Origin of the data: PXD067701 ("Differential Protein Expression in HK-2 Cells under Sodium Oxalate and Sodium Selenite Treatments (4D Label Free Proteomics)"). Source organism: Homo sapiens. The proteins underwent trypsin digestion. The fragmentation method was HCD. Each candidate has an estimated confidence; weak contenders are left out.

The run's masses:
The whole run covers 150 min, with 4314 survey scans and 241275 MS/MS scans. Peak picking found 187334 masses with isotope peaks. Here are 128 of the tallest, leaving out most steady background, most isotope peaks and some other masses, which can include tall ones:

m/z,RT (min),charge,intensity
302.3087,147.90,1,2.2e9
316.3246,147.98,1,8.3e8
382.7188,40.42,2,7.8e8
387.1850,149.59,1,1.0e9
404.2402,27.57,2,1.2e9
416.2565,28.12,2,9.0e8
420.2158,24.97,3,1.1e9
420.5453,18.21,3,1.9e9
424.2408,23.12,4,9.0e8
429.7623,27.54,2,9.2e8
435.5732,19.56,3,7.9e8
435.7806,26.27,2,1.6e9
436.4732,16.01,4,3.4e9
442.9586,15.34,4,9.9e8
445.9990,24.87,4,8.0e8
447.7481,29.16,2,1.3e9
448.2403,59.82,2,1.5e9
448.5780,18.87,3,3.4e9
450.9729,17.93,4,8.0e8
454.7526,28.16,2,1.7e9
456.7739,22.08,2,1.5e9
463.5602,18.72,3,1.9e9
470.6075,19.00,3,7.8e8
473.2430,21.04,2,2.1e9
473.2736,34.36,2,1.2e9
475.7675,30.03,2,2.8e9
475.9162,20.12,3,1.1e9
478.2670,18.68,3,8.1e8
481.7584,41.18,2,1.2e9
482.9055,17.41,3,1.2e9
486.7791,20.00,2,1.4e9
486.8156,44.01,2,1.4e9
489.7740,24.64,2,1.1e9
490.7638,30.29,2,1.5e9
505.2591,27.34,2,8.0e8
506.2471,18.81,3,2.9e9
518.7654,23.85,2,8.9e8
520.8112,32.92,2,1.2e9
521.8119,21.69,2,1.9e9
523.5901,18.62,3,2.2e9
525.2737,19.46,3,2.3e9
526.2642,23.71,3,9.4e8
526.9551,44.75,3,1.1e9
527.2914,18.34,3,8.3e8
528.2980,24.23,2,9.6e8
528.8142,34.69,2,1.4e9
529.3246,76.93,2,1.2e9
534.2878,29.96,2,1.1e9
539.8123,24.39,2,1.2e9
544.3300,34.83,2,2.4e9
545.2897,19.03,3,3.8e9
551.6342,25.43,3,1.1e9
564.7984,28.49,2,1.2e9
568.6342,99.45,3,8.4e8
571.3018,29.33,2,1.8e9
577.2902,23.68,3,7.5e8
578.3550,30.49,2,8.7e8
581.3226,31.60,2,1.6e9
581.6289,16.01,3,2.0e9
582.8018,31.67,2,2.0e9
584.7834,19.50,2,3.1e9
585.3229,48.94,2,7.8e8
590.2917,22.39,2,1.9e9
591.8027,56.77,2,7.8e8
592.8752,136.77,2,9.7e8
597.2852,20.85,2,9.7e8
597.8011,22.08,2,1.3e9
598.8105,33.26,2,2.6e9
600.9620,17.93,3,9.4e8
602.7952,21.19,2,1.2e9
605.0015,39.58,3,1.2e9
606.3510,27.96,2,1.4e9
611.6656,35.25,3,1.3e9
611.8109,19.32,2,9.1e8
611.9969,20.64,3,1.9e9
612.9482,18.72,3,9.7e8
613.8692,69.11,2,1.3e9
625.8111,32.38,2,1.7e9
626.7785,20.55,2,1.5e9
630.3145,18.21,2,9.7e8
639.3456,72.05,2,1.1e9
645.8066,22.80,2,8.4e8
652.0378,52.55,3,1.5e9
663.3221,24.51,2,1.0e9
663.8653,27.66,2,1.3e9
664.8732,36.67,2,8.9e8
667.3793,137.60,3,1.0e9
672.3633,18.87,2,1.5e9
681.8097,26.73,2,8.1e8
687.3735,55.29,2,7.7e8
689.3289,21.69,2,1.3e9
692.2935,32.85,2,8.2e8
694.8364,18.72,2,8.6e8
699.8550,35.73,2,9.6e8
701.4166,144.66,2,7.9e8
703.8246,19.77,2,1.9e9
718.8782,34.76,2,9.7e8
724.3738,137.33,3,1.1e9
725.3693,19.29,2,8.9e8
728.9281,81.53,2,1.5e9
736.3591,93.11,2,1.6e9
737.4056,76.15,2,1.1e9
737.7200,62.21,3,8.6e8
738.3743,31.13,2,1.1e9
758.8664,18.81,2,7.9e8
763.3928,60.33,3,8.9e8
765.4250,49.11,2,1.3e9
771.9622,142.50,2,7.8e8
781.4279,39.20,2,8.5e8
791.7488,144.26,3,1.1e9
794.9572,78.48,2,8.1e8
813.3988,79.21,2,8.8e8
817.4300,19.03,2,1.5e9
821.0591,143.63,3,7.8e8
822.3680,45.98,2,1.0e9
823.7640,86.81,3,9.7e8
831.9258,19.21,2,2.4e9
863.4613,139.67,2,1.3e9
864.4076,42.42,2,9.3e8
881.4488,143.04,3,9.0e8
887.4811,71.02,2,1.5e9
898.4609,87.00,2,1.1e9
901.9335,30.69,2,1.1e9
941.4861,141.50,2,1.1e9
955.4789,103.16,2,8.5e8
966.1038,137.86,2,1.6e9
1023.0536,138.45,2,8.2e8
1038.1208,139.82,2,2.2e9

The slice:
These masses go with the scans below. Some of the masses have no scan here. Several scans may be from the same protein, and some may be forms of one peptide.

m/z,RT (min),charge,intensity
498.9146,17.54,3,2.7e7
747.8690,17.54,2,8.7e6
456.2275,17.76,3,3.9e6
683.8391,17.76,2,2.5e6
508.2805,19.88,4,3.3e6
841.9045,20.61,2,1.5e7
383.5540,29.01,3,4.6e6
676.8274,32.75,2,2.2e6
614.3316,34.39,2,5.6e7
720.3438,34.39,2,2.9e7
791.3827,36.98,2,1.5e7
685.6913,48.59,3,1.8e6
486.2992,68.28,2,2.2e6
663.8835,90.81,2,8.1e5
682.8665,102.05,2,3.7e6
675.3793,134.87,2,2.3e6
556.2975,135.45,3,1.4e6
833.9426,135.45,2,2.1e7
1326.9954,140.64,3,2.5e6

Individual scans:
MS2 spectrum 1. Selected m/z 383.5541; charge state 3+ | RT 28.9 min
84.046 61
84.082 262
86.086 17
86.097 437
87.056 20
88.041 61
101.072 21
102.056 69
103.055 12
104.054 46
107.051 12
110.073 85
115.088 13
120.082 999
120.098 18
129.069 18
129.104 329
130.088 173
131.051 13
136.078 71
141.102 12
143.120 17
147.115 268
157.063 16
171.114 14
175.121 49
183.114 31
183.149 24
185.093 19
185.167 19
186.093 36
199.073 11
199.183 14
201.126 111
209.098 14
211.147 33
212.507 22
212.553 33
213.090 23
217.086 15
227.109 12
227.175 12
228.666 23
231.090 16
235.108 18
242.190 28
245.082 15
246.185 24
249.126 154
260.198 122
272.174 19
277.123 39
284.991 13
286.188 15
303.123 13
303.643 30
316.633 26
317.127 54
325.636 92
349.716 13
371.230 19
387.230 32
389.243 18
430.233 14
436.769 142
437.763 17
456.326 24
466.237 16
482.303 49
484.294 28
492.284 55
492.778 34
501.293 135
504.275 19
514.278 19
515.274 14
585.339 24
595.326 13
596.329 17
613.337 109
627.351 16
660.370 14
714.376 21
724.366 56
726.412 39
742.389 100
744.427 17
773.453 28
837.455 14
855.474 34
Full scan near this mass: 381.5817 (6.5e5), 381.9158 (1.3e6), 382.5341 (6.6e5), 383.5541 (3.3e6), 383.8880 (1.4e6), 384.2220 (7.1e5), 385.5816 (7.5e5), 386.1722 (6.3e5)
Fragment assignments: none
Putative peptide: not identified

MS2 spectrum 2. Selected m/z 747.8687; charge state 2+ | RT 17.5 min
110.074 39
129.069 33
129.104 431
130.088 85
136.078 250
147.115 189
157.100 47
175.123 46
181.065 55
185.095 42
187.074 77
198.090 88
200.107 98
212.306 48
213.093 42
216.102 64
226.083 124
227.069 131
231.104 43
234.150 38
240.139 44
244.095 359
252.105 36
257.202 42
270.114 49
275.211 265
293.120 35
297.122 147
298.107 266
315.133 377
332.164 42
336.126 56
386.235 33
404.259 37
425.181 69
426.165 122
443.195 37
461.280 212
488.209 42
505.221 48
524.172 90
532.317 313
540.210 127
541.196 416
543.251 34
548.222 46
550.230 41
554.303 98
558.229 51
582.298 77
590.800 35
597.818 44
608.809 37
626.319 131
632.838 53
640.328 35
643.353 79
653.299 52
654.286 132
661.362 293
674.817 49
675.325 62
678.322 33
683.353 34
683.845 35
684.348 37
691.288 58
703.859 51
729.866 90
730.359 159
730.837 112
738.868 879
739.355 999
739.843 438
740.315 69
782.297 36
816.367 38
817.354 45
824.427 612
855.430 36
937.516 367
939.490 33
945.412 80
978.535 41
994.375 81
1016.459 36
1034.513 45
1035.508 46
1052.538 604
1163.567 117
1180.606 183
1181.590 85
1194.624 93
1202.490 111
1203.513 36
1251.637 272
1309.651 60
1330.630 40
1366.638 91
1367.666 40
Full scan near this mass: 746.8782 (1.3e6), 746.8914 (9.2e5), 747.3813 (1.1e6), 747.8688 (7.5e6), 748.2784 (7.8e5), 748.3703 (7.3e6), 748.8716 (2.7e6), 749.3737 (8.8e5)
Fragment assignments:
ion	m/z
y1	147.115
y2	275.211
y3	404.259
y4	461.280
y5	532.317
y6	661.362
y7	824.427
y8	937.516
y9	1052.538
y10	1180.606
y10++	590.800
y11	1251.637
y11++	626.319
y12	1366.638
y12++	683.845
b2	244.095
b3	315.133
b4	443.195
b5	558.229
b12++	674.817
y1-H2O	129.104
y1-NH3	130.088
y2-H2O	257.202
y6-H2O	643.353
y9-H2O	1034.513
y9-NH3	1035.508
y10-NH3	1163.567
y10-NH3++	582.298
y12-NH3++	675.325
b2-H2O	226.083
b2-NH3	227.069
b3-H2O	297.122
b3-NH3	298.107
b4-H2O	425.181
b4-NH3	426.165
b5-H2O	540.210
b5-NH3	541.196
b6-H2O	653.299
b6-NH3	654.286
b7-H2O	816.367
b7-NH3	817.354
b8-H2O	945.412
b9-H2O	1016.459
b11-H2O	1202.490
b11-NH3	1203.513
b12-H2O	1330.630
a2	216.102
parent-H2O++	738.868
parent-NH3++	739.355
AG internal	129.069
DA internal	187.074
AQ internal	200.107
Imm-Y	136.078
y12++ M+1	684.348
Putative peptide: QDAQDLYEAGEKK
ID confidence: 99%
Protein: Annexin A4 (ANXA4, P09525)

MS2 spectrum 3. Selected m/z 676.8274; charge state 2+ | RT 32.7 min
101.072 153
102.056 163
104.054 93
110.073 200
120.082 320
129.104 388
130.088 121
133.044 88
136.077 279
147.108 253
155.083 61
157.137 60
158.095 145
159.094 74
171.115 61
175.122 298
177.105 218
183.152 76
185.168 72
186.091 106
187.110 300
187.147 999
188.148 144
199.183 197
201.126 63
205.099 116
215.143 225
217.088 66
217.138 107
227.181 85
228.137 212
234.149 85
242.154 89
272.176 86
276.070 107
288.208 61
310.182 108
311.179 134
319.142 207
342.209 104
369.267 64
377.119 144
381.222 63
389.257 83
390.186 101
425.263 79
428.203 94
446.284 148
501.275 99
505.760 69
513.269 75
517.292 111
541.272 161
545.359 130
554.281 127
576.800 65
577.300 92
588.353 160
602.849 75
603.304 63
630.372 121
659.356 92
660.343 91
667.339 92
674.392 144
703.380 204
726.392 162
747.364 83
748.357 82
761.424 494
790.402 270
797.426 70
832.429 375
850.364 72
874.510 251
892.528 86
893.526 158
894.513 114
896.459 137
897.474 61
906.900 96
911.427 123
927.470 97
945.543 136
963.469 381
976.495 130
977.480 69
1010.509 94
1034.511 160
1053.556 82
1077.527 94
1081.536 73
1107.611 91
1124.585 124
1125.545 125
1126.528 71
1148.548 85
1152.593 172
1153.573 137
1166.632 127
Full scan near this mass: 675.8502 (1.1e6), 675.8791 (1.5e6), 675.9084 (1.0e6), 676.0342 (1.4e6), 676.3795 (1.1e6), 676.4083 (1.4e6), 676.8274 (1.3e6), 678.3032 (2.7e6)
Fragment assignments:
ion	m/z
y1	175.122
y2	288.208
y3	389.257
y5	588.353
y6	703.380
y7	832.429
y8	963.469
y9	1034.511
y10	1148.548
b2	205.099
b3	319.142
b4	390.186
y1-NH3	158.095
a2	177.105
Imm-Q	101.072
Imm-E	102.056
Imm-M	104.054
Imm-F	120.082
Putative peptide: GFNAMEDAQTLR
ID confidence: 99%
Protein: Annexin A4 (ANXA4, P09525)

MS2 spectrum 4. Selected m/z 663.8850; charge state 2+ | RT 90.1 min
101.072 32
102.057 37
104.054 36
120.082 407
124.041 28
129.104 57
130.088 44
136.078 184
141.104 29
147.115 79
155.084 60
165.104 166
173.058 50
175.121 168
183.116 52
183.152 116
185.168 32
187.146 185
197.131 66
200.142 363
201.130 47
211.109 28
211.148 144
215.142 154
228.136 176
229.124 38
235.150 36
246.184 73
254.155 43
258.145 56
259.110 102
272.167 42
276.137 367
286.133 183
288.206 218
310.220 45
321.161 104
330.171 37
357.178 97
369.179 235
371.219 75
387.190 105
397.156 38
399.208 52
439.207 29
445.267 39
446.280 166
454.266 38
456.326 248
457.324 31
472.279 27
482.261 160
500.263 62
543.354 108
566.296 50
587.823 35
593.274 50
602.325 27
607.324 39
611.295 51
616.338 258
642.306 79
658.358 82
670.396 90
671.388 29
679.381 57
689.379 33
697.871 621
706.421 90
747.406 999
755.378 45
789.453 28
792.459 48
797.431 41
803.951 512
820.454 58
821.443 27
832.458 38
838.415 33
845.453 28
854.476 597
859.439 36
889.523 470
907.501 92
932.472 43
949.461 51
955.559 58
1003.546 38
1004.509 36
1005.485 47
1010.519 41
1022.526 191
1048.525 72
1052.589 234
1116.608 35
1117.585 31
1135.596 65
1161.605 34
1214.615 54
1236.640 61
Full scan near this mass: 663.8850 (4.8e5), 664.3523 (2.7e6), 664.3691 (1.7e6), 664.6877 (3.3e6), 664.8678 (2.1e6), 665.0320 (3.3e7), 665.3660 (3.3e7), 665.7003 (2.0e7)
Fragment assignments:
ion	m/z
y1	175.121
y2	272.167
y4	472.279
y6	670.396
y8	932.472
y10	1116.608
y11++	607.324
b2	211.148
a2	183.152
Imm-F	120.082
Putative peptide: IPLAFDPTSIPR
ID confidence: 30%
Protein: Nuclear receptor corepressor 2 (NCOR2, Q9Y618), if the peptide is right

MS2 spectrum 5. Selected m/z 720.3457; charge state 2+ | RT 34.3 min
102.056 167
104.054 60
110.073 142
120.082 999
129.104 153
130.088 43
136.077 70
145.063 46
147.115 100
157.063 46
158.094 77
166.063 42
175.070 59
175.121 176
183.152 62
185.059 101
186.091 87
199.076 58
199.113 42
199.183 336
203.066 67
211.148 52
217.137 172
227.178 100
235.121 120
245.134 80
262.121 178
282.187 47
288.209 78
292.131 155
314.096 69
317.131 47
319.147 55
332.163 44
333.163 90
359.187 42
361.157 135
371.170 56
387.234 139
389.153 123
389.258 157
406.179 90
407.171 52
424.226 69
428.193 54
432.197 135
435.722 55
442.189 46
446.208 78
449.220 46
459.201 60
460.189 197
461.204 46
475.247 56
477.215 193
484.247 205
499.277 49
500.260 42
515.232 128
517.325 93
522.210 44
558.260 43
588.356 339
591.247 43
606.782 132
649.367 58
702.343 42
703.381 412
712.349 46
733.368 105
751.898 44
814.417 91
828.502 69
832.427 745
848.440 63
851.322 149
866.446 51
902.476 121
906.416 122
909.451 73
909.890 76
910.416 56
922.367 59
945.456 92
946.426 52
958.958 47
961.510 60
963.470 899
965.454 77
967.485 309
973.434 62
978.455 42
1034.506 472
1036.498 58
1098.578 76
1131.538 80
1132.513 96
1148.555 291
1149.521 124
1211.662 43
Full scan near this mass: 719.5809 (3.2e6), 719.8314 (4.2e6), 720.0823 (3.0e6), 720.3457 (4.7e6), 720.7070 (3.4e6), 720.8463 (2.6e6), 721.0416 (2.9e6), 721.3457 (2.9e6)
Against scan 3, this peptide measures about 87.04 Da heavier. The peaks in common include scan 3's y2, y3, y5, y6, y7, y8, y9 and y10. Moved by the same mass: that scan's b2 to 292.131 (b3 here), b3 to 406.179 (b4 here), b4 to 477.215 (b5 here).
Fragment assignments:
ion	m/z
y1	175.121
y2	288.209
y3	389.258
y4	517.325
y5	588.356
y6	703.381
y7	832.427
y8	963.470
y9	1034.506
y10	1148.555
b2	145.063
b3	292.131
b4	406.179
b5	477.215
y1-NH3	158.094
y7-H2O	814.417
y8-H2O	945.456
y10-NH3	1131.538
b4-NH3	389.153
b5-H2O	459.201
b5-NH3	460.189
a5	449.220
NA internal	186.091
FN internal	262.121
NAM internal	317.131
GFN internal	319.147
FNA internal	333.163
Imm-E	102.056
Imm-M	104.054
Imm-F	120.082
Putative peptide: SGFNAMEDAQTLR
ID confidence: 99%
Protein: Annexin A4 (ANXA4, P09525)

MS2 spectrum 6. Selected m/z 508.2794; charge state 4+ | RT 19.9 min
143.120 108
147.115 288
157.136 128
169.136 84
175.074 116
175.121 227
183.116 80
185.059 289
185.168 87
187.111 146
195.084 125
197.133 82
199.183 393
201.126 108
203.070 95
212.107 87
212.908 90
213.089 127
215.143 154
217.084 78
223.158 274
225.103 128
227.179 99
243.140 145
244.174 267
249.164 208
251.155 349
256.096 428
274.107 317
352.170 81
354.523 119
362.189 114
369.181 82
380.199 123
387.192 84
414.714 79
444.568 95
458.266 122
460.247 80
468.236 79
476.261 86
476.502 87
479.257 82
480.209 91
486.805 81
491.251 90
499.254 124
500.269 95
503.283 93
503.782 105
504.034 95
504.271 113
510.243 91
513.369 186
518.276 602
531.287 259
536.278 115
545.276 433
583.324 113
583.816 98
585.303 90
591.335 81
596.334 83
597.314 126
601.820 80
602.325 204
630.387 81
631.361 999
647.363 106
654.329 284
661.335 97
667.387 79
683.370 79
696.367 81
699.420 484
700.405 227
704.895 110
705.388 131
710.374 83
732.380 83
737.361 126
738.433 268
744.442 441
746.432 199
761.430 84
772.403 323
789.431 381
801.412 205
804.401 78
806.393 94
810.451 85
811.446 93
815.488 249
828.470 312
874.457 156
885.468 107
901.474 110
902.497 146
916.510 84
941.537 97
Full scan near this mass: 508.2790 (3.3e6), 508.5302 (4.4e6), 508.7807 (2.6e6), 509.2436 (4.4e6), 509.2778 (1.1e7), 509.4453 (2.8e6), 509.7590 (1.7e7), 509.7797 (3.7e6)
Fragment assignments:
ion	m/z
y1	147.115
y6	699.420
y7	828.470
y8	941.537
y10++	583.324
y11++	647.363
y12++	704.895
y13++	761.430
b2	251.155
b3	380.199
b6	737.361
b6++	369.181
b9++	545.276
b10++	601.820
b11+++	444.568
y7-H2O	810.451
y7-NH3	811.446
y9-NH3++	531.287
y12-NH3++	696.367
b3-H2O	362.189
b8-NH3++	468.236
b9-H2O++	536.278
b15-NH3++	885.468
a2	223.158
parent-H2O++++	503.782
parent-H2O++++ M+1	504.034
Putative peptide: HLEELDKSHLEGELRPK
ID confidence: 99%
Protein: Nuclear receptor corepressor 2 (NCOR2, Q9Y618)

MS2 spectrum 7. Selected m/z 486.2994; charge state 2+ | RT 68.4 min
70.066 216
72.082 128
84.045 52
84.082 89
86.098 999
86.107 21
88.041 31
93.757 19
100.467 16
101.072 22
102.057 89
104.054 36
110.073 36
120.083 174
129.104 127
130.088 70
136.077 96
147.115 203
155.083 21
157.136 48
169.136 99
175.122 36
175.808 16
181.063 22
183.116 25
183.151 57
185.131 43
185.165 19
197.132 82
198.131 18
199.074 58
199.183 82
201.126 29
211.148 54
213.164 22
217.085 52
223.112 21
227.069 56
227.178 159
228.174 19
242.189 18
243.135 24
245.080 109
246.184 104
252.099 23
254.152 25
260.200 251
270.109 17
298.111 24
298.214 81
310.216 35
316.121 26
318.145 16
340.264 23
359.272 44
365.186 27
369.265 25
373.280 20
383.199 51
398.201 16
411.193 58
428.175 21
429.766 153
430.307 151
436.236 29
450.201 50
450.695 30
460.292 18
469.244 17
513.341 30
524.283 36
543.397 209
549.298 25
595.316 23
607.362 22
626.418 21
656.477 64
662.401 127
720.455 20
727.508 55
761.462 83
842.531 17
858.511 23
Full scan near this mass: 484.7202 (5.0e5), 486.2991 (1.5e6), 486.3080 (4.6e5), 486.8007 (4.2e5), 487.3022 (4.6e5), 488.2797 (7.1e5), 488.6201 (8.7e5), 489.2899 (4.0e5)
Fragment assignments:
ion	m/z
y1	147.115
y2	246.184
y3	359.272
y4	430.307
y5	543.397
y6	656.477
y7	727.508
b2	245.080
b3	316.121
y1-H2O	129.104
y1-NH3	130.088
y2-H2O	228.174
b2-H2O	227.069
b3-H2O	298.111
b4-H2O	411.193
b5-H2O	524.283
b6-H2O	595.316
a1	102.057
a2	217.085
AL-CO internal	157.136
AL internal	185.131
LL-CO internal	199.183
IV internal	213.164
LL internal	227.178
ALL internal	298.214
Imm-V	72.082
Imm-E-H2O	84.045
Imm-K-NH3	84.082
Imm-L/I	86.098
Imm-D	88.041
Putative peptide: EDALLAIVK
ID confidence: 99%
Protein: Annexin A4 (ANXA4, P09525)

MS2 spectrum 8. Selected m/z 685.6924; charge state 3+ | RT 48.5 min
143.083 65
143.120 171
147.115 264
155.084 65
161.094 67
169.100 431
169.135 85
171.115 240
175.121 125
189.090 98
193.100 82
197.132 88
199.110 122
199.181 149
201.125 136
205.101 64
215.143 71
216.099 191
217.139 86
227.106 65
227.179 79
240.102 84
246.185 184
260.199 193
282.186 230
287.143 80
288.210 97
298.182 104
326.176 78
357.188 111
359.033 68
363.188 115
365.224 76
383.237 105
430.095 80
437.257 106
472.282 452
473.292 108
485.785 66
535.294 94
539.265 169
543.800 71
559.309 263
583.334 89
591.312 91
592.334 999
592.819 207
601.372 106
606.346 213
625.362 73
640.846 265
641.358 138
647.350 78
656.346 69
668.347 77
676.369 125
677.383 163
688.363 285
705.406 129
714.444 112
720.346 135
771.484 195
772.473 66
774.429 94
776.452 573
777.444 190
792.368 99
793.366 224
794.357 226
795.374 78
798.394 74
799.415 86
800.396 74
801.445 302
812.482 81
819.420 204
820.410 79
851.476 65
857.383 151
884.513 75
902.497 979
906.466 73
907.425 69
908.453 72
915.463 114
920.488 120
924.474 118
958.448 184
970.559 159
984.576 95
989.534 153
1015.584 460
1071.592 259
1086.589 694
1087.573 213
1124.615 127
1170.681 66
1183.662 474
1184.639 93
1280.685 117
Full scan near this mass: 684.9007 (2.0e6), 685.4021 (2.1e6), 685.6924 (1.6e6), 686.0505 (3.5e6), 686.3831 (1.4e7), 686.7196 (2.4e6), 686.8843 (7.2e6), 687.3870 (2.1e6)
Fragment assignments:
ion	m/z
y1	175.121
y2	288.210
y5	601.372
y7	771.484
y10++	559.309
y17++	920.488
b2	216.099
b15++	792.368
y8-H2O	884.513
Putative peptide: SQAVQEHASTNMGLEAIIR
ID confidence: 90%
Protein: Nuclear receptor corepressor 2 (NCOR2, Q9Y618)
Probably co-isolated: AVVAQHVAPPPGIVEIDSEK, 3+, precursor 686.05. Ions: y1 147.115, b2 171.115, y3 363.188, b7 705.406, y6 720.346, b8 776.452, y7 819.420, b10 970.559, y12 1280.685

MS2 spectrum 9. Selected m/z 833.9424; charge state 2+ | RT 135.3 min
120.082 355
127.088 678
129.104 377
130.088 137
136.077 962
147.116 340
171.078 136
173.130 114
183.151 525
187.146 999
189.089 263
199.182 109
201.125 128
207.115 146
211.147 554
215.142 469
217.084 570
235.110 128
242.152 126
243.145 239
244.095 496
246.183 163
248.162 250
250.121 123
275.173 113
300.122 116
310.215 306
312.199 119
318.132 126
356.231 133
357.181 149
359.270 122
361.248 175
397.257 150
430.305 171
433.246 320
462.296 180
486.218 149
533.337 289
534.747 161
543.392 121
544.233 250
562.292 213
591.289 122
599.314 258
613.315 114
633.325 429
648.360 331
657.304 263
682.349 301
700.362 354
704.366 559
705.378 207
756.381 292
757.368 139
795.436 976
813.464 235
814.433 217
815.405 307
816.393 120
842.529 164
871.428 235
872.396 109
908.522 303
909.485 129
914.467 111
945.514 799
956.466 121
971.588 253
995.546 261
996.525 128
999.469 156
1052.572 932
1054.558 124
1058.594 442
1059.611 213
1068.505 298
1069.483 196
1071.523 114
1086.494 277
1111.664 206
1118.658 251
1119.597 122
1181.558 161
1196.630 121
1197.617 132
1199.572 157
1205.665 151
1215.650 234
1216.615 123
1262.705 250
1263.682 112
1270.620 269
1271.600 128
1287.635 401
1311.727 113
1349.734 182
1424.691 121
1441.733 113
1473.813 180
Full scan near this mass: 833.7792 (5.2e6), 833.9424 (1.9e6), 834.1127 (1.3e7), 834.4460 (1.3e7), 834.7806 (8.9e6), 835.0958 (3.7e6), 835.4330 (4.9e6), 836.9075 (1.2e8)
Relative to scan 7, the neutral mass is about 695.29 Da heavier. Shared peaks include that scan's y1, y2, y3, y4 and y5.
Fragment assignments:
ion	m/z
y1	147.116
y2	246.183
y3	359.270
y4	430.305
y5	543.392
y8	842.529
y9	971.588
y10	1118.658
y11	1205.665
y12	1262.705
y13	1349.734
b2	217.084
b3	318.132
y1-H2O	129.104
y1-NH3	130.088
b3-H2O	300.122
a2	189.089
Imm-F	120.082
Putative peptide: SETSGSFEDALLAIVK
ID confidence: 90%
Protein: Annexin A4 (ANXA4, P09525)

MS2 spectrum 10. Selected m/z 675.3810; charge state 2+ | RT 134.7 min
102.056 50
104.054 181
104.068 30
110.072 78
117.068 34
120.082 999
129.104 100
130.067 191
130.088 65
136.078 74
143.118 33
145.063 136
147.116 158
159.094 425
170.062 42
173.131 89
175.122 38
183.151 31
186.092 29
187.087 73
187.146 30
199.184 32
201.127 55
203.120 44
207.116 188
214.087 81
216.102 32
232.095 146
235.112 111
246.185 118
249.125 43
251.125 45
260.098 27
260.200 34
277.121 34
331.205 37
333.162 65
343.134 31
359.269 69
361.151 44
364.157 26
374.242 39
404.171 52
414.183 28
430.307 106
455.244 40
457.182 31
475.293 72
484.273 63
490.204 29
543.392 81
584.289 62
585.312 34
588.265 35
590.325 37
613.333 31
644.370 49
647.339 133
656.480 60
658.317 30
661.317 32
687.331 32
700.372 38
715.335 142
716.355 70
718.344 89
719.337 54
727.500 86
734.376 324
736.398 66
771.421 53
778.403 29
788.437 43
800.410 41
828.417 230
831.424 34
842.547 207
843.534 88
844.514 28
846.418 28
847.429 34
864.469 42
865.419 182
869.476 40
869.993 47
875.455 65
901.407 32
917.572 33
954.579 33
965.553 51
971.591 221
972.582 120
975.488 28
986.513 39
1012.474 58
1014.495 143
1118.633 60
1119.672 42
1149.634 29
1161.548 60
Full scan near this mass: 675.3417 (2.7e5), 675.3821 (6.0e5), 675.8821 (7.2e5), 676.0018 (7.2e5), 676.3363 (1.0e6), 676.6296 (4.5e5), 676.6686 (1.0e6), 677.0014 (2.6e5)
Relative to scan 9, the neutral mass is about 317.12 Da lighter. Recurring here: that scan's y1, y2, y3, y4, y5, y8 and y9.
Fragment assignments:
ion	m/z
y1	147.116
y2	246.185
y3	359.269
y4	430.307
y5	543.392
y6	656.480
y8	842.547
y9	971.591
b2	145.063
b3	232.095
y1-H2O	129.104
y1-NH3	130.088
y9-NH3	954.579
b3-H2O	214.087
b4-H2O	361.151
b5-H2O	490.204
a2	117.068
SFE internal	364.157
Imm-E	102.056
Imm-F	120.082
Putative peptide: SGSFEDALLAIVK
ID confidence: 99%
Protein: Annexin A4 (ANXA4, P09525)

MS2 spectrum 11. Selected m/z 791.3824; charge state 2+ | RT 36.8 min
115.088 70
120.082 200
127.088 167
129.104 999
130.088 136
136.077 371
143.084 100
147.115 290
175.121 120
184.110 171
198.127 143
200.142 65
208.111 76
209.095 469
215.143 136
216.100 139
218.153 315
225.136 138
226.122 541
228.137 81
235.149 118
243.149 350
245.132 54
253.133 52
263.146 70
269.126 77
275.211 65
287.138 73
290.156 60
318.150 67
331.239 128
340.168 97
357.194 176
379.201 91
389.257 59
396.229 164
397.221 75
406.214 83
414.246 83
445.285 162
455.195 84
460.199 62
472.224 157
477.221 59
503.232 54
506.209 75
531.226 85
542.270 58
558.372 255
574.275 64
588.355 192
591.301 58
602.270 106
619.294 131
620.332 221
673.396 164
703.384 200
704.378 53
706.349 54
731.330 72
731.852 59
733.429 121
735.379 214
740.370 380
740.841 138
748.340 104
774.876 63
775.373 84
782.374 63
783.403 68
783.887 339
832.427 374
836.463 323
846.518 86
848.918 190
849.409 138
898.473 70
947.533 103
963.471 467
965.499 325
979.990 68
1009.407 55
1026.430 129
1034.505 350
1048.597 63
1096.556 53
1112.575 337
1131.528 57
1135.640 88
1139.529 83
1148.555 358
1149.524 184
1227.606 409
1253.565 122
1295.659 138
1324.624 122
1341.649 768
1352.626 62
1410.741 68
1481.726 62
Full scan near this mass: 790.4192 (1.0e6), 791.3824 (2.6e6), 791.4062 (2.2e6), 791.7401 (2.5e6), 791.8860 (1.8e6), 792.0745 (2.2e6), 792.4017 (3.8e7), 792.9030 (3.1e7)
Compared with scan 5, the neutral mass is about 142.07 Da heavier. The peaks in common include that scan's y1, y3, y5, y6, y7, y8, y9 and y10. Moved by the same mass: that scan's b2 to 287.138 (b4 here), b5 to 619.294 (b7 here).
Fragment assignments:
ion	m/z
y1	175.121
y3	389.257
y5	588.355
y6	703.384
y7	832.427
y8	963.471
y9	1034.505
y10	1148.555
b2	143.084
b4	287.138
b7	619.294
y10-NH3	1131.528
b4-H2O	269.126
b6-NH3	531.226
b7-NH3	602.270
a2	115.088
a7	591.301
parent-H2O++	782.374
Imm-F	120.082
Putative peptide: AASGFNAMEDAQTLR
ID confidence: 99%
Protein: Annexin A4 (ANXA4, P09525)

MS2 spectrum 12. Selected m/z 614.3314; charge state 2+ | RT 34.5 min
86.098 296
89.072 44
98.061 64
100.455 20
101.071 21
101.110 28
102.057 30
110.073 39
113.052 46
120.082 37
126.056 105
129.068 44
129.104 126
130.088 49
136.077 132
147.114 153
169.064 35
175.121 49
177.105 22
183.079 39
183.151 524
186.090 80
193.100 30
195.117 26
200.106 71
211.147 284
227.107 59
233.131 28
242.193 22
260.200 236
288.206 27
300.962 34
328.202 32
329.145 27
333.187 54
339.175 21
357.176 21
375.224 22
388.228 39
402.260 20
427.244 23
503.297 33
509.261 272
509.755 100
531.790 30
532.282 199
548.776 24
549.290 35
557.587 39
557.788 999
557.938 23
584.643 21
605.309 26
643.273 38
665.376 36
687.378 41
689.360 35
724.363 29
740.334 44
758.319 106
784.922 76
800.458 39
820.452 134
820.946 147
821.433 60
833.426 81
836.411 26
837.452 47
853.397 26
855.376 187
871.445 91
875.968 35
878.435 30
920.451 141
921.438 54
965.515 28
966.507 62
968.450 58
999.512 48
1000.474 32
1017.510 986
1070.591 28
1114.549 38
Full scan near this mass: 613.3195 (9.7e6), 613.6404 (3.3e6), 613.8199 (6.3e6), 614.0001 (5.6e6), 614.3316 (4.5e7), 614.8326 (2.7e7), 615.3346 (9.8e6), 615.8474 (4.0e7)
Fragment assignments:
ion	m/z
y1	147.114
y2	260.200
y3	375.224
y5	689.360
y7	833.426
y8	920.451
y9	1017.510
y9++	509.261
y10	1114.549
y10++	557.788
b2	211.147
b9	968.450
y1-H2O	129.104
y1-NH3	130.088
y9-H2O	999.512
y9-NH3	1000.474
y10-H2O++	548.776
b8-NH3	836.411
a2	183.151
parent-H2O++	605.309
Imm-L/I	86.098
Imm-Q	101.071
Imm-K	101.110
Putative peptide: LPPSGSWQDLK
ID confidence: 99%
Protein: Serine/arginine-rich splicing factor 1 (SRSF1, Q07955) (or a close relative)

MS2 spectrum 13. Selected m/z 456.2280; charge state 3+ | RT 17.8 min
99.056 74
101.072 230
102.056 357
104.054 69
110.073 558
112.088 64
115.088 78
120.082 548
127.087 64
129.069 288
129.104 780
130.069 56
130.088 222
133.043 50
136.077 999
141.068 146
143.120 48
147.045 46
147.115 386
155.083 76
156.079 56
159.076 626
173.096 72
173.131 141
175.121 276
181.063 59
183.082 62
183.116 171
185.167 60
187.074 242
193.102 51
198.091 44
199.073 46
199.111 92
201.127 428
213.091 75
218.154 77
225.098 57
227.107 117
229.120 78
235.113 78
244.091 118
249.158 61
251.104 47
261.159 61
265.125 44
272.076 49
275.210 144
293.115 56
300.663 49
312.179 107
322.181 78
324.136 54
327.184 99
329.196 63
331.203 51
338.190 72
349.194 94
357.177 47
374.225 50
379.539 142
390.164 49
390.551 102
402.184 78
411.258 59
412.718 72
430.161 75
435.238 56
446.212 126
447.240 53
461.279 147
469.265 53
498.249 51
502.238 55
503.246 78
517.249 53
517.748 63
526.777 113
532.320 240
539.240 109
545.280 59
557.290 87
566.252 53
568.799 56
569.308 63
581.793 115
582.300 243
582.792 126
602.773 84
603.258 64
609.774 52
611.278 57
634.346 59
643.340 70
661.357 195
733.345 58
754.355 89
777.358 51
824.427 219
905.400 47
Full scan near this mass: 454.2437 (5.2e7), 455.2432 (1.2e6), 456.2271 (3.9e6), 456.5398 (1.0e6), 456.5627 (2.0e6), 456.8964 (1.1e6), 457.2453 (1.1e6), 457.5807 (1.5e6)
Relative to scan 2, the neutral mass is about 128.06 Da lighter. Recurring here: scan 2's y1, y2, y4, y5, y6 and y7. Moved by the same mass, divided by the ion's charge: scan 2's b3 to 187.074 (b2 here), b5 to 430.161 (b4 here), y10++ to 526.777 (y9++ here).
Fragment assignments:
ion	m/z
y1	147.115
y2	275.210
y4	461.279
y5	532.320
y6	661.357
y7	824.427
y7++	412.718
y8++	469.265
y9++	526.777
b2	187.074
b4	430.161
y1-H2O	129.104
y1-NH3	130.088
y6-H2O	643.340
y6-H2O++	322.181
y10-H2O++	581.793
y10-NH3++	582.300
a2	159.076
Imm-Q	101.072
Imm-E	102.056
Imm-Y	136.077
Putative peptide: DAQDLYEAGEKK
ID confidence: 99%
Protein: Annexin A4 (ANXA4, P09525)

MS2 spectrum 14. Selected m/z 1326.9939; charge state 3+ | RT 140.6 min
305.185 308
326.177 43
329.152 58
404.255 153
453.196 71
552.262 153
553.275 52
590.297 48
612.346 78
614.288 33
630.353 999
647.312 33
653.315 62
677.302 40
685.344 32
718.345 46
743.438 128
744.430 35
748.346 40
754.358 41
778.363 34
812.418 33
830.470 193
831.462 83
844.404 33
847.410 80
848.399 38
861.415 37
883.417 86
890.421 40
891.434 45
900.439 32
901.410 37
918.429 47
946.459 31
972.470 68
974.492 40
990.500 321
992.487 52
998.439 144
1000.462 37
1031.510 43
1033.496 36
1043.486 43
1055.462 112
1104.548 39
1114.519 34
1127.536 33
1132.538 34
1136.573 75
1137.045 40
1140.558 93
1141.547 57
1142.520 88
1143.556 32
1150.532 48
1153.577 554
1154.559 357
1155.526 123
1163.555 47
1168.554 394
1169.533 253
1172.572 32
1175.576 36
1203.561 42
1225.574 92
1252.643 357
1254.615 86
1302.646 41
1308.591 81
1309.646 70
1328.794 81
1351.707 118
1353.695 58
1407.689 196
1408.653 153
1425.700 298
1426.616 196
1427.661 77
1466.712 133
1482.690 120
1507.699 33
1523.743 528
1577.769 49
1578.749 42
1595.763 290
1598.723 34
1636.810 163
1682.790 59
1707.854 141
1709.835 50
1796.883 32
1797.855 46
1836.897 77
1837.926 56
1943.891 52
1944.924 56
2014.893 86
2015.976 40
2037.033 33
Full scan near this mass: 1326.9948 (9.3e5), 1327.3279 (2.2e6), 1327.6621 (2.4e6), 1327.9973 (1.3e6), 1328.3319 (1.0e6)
Fragment assignments:
ion	m/z
y3	305.185
y4	404.255
y6	630.353
y7	743.438
y8	830.470
y9	990.500
y10	1153.577
y11	1252.643
y12	1351.707
y13	1466.712
y14	1523.743
y15	1636.810
y16	1707.854
y17	1836.897
b3	453.196
b4	552.262
b5	653.315
b6	754.358
b7	883.417
b8	998.439
b9	1055.462
b10	1168.554
b11	1225.574
b13	1425.700
b14	1482.690
b15	1595.763
b16	1682.790
b17	1796.883
b18	1943.891
b18++	972.470
y6-H2O	612.346
y18-NH3++	974.492
y21-NH3++	1140.558
b10-H2O	1150.532
b12-H2O	1308.591
b13-H2O	1407.689
b13-NH3	1408.653
b15-H2O	1577.769
b15-NH3	1578.749
b17-NH3++	890.421
b21-H2O++	1127.536
b22-NH3++	1163.555
PEV internal	326.177
Putative peptide: HEWVTTEN(deam)GIGTVGISNFAQEALGDVVYC(cam)SLPEVGTK
ID confidence: 99%
Protein: Glycine cleavage system H protein, mitochondrial (GCSH, P23434)

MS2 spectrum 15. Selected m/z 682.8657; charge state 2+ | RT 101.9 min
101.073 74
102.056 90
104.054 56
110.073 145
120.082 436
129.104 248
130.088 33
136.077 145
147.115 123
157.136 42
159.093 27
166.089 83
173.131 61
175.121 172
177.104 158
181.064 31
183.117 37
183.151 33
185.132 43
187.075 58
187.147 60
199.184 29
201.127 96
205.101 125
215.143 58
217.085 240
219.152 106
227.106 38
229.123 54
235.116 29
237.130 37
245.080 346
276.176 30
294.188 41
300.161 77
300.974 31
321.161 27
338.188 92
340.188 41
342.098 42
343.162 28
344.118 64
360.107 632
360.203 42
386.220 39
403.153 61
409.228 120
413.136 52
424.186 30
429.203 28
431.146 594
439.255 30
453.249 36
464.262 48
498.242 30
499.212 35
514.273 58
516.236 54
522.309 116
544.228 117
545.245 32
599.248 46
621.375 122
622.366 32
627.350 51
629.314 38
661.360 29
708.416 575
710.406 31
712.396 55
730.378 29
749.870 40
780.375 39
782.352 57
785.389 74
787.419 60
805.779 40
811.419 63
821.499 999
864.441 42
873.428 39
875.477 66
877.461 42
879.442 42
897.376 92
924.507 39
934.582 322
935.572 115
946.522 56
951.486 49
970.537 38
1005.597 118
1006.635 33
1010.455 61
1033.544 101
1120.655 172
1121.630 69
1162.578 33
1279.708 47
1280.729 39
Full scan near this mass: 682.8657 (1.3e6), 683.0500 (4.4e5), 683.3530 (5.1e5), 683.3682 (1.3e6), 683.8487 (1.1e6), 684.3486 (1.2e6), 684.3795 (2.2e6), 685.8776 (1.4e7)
Fragment assignments:
ion	m/z
y1	175.121
y2	338.188
y3	409.228
y4	522.309
y5	621.375
y6	708.416
y7	821.499
y8	934.582
y9	1005.597
y10	1120.655
b2	245.080
b3	360.107
b4	431.146
b5	544.228
y2-NH3	321.161
b3-H2O	342.098
b4-H2O	413.136
a2	217.085
a4	403.153
a5	516.236
AI-CO internal	157.136
IS-CO internal	173.131
AI internal	185.132
DA internal	187.075
IS internal	201.127
DAI internal	300.161
EDAI internal	429.203
Imm-E	102.056
Imm-Y	136.077
Putative peptide: DEDAIISVLAYR
ID confidence: 99%
Protein: Annexin A4 (ANXA4, P09525)

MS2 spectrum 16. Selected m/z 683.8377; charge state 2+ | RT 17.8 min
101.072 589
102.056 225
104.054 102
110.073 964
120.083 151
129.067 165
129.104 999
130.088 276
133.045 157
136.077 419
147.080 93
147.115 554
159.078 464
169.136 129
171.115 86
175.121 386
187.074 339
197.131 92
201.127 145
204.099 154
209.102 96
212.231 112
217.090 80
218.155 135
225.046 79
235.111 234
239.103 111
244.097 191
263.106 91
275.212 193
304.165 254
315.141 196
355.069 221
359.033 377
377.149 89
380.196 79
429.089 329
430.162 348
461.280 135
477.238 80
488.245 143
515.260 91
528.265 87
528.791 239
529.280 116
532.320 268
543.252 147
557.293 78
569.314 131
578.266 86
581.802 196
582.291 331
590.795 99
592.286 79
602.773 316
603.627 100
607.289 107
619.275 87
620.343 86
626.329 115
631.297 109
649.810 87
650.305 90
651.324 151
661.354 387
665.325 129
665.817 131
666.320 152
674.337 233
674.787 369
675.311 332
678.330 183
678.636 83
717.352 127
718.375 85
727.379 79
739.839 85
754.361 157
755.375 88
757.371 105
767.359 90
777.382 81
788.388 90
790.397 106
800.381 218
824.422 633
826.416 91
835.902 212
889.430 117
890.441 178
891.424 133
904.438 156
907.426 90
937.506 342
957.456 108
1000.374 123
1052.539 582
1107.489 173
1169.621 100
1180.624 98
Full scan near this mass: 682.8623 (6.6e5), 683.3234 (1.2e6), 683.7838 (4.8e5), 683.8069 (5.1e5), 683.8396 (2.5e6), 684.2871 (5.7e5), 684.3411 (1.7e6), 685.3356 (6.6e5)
The same neutral mass as scan 13, in a different charge state and at about the same time. Shared peaks include that scan's b2, b4, y1, y2, y4, y5, y6 and y7.
Fragment assignments:
ion	m/z
y1	147.115
y2	275.212
y4	461.280
y5	532.320
y6	661.354
y7	824.422
y8	937.506
y9	1052.539
y10++	590.795
y11++	626.329
b2	187.074
b4	430.162
b5	543.252
y1-H2O	129.104
y1-NH3	130.088
y10-H2O++	581.802
y10-NH3++	582.291
a2	159.078
parent-NH3++	675.311
LYEA internal	477.238
Imm-Q	101.072
Imm-E	102.056
Imm-Y	136.077
Putative peptide: DAQDLYEAGEKK
ID confidence: 99%
Protein: Annexin A4 (ANXA4, P09525)

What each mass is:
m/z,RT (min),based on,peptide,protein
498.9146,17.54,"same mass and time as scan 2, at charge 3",QDAQDLYEAGEKK,ANXA4
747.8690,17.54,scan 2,QDAQDLYEAGEKK,ANXA4
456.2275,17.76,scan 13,DAQDLYEAGEKK,ANXA4
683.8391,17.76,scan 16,DAQDLYEAGEKK,ANXA4
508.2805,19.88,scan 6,HLEELDKSHLEGELRPK,NCOR2
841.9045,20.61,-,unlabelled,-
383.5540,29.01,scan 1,unlabelled,-
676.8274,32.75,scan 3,GFNAMEDAQTLR,ANXA4
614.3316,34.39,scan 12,LPPSGSWQDLK,SRSF1 (or a close relative)
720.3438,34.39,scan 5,SGFNAMEDAQTLR,ANXA4
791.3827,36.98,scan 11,AASGFNAMEDAQTLR,ANXA4
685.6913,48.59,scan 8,SQAVQEHASTNMGLEAIIR,NCOR2
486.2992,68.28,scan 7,EDALLAIVK,ANXA4
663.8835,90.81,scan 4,IPLAFDPTSIPR (only a guess),"NCOR2, if the peptide is right"
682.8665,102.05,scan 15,DEDAIISVLAYR,ANXA4
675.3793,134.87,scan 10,SGSFEDALLAIVK,ANXA4
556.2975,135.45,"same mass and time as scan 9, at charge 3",SETSGSFEDALLAIVK,ANXA4
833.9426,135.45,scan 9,SETSGSFEDALLAIVK,ANXA4
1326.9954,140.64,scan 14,HEWVTTEN(deam)GIGTVGISNFAQEALGDVVYC(cam)SLPEVGTK,GCSH

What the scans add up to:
- Scans 2, 3, 5, 7, 9, 10, 11, 13, 15 and 16: 9 peptides of Annexin A4 (ANXA4, P09525). These scans cover residues 10-24, 33-44, 173-185 and 226-241 of its 319 residues.
- Scans 6 and 8: 2 peptides of Nuclear receptor corepressor 2 (NCOR2, Q9Y618). These scans cover residues 2070-2086 and 2326-2344 of its 2514 residues. Scan 4 may belong here too.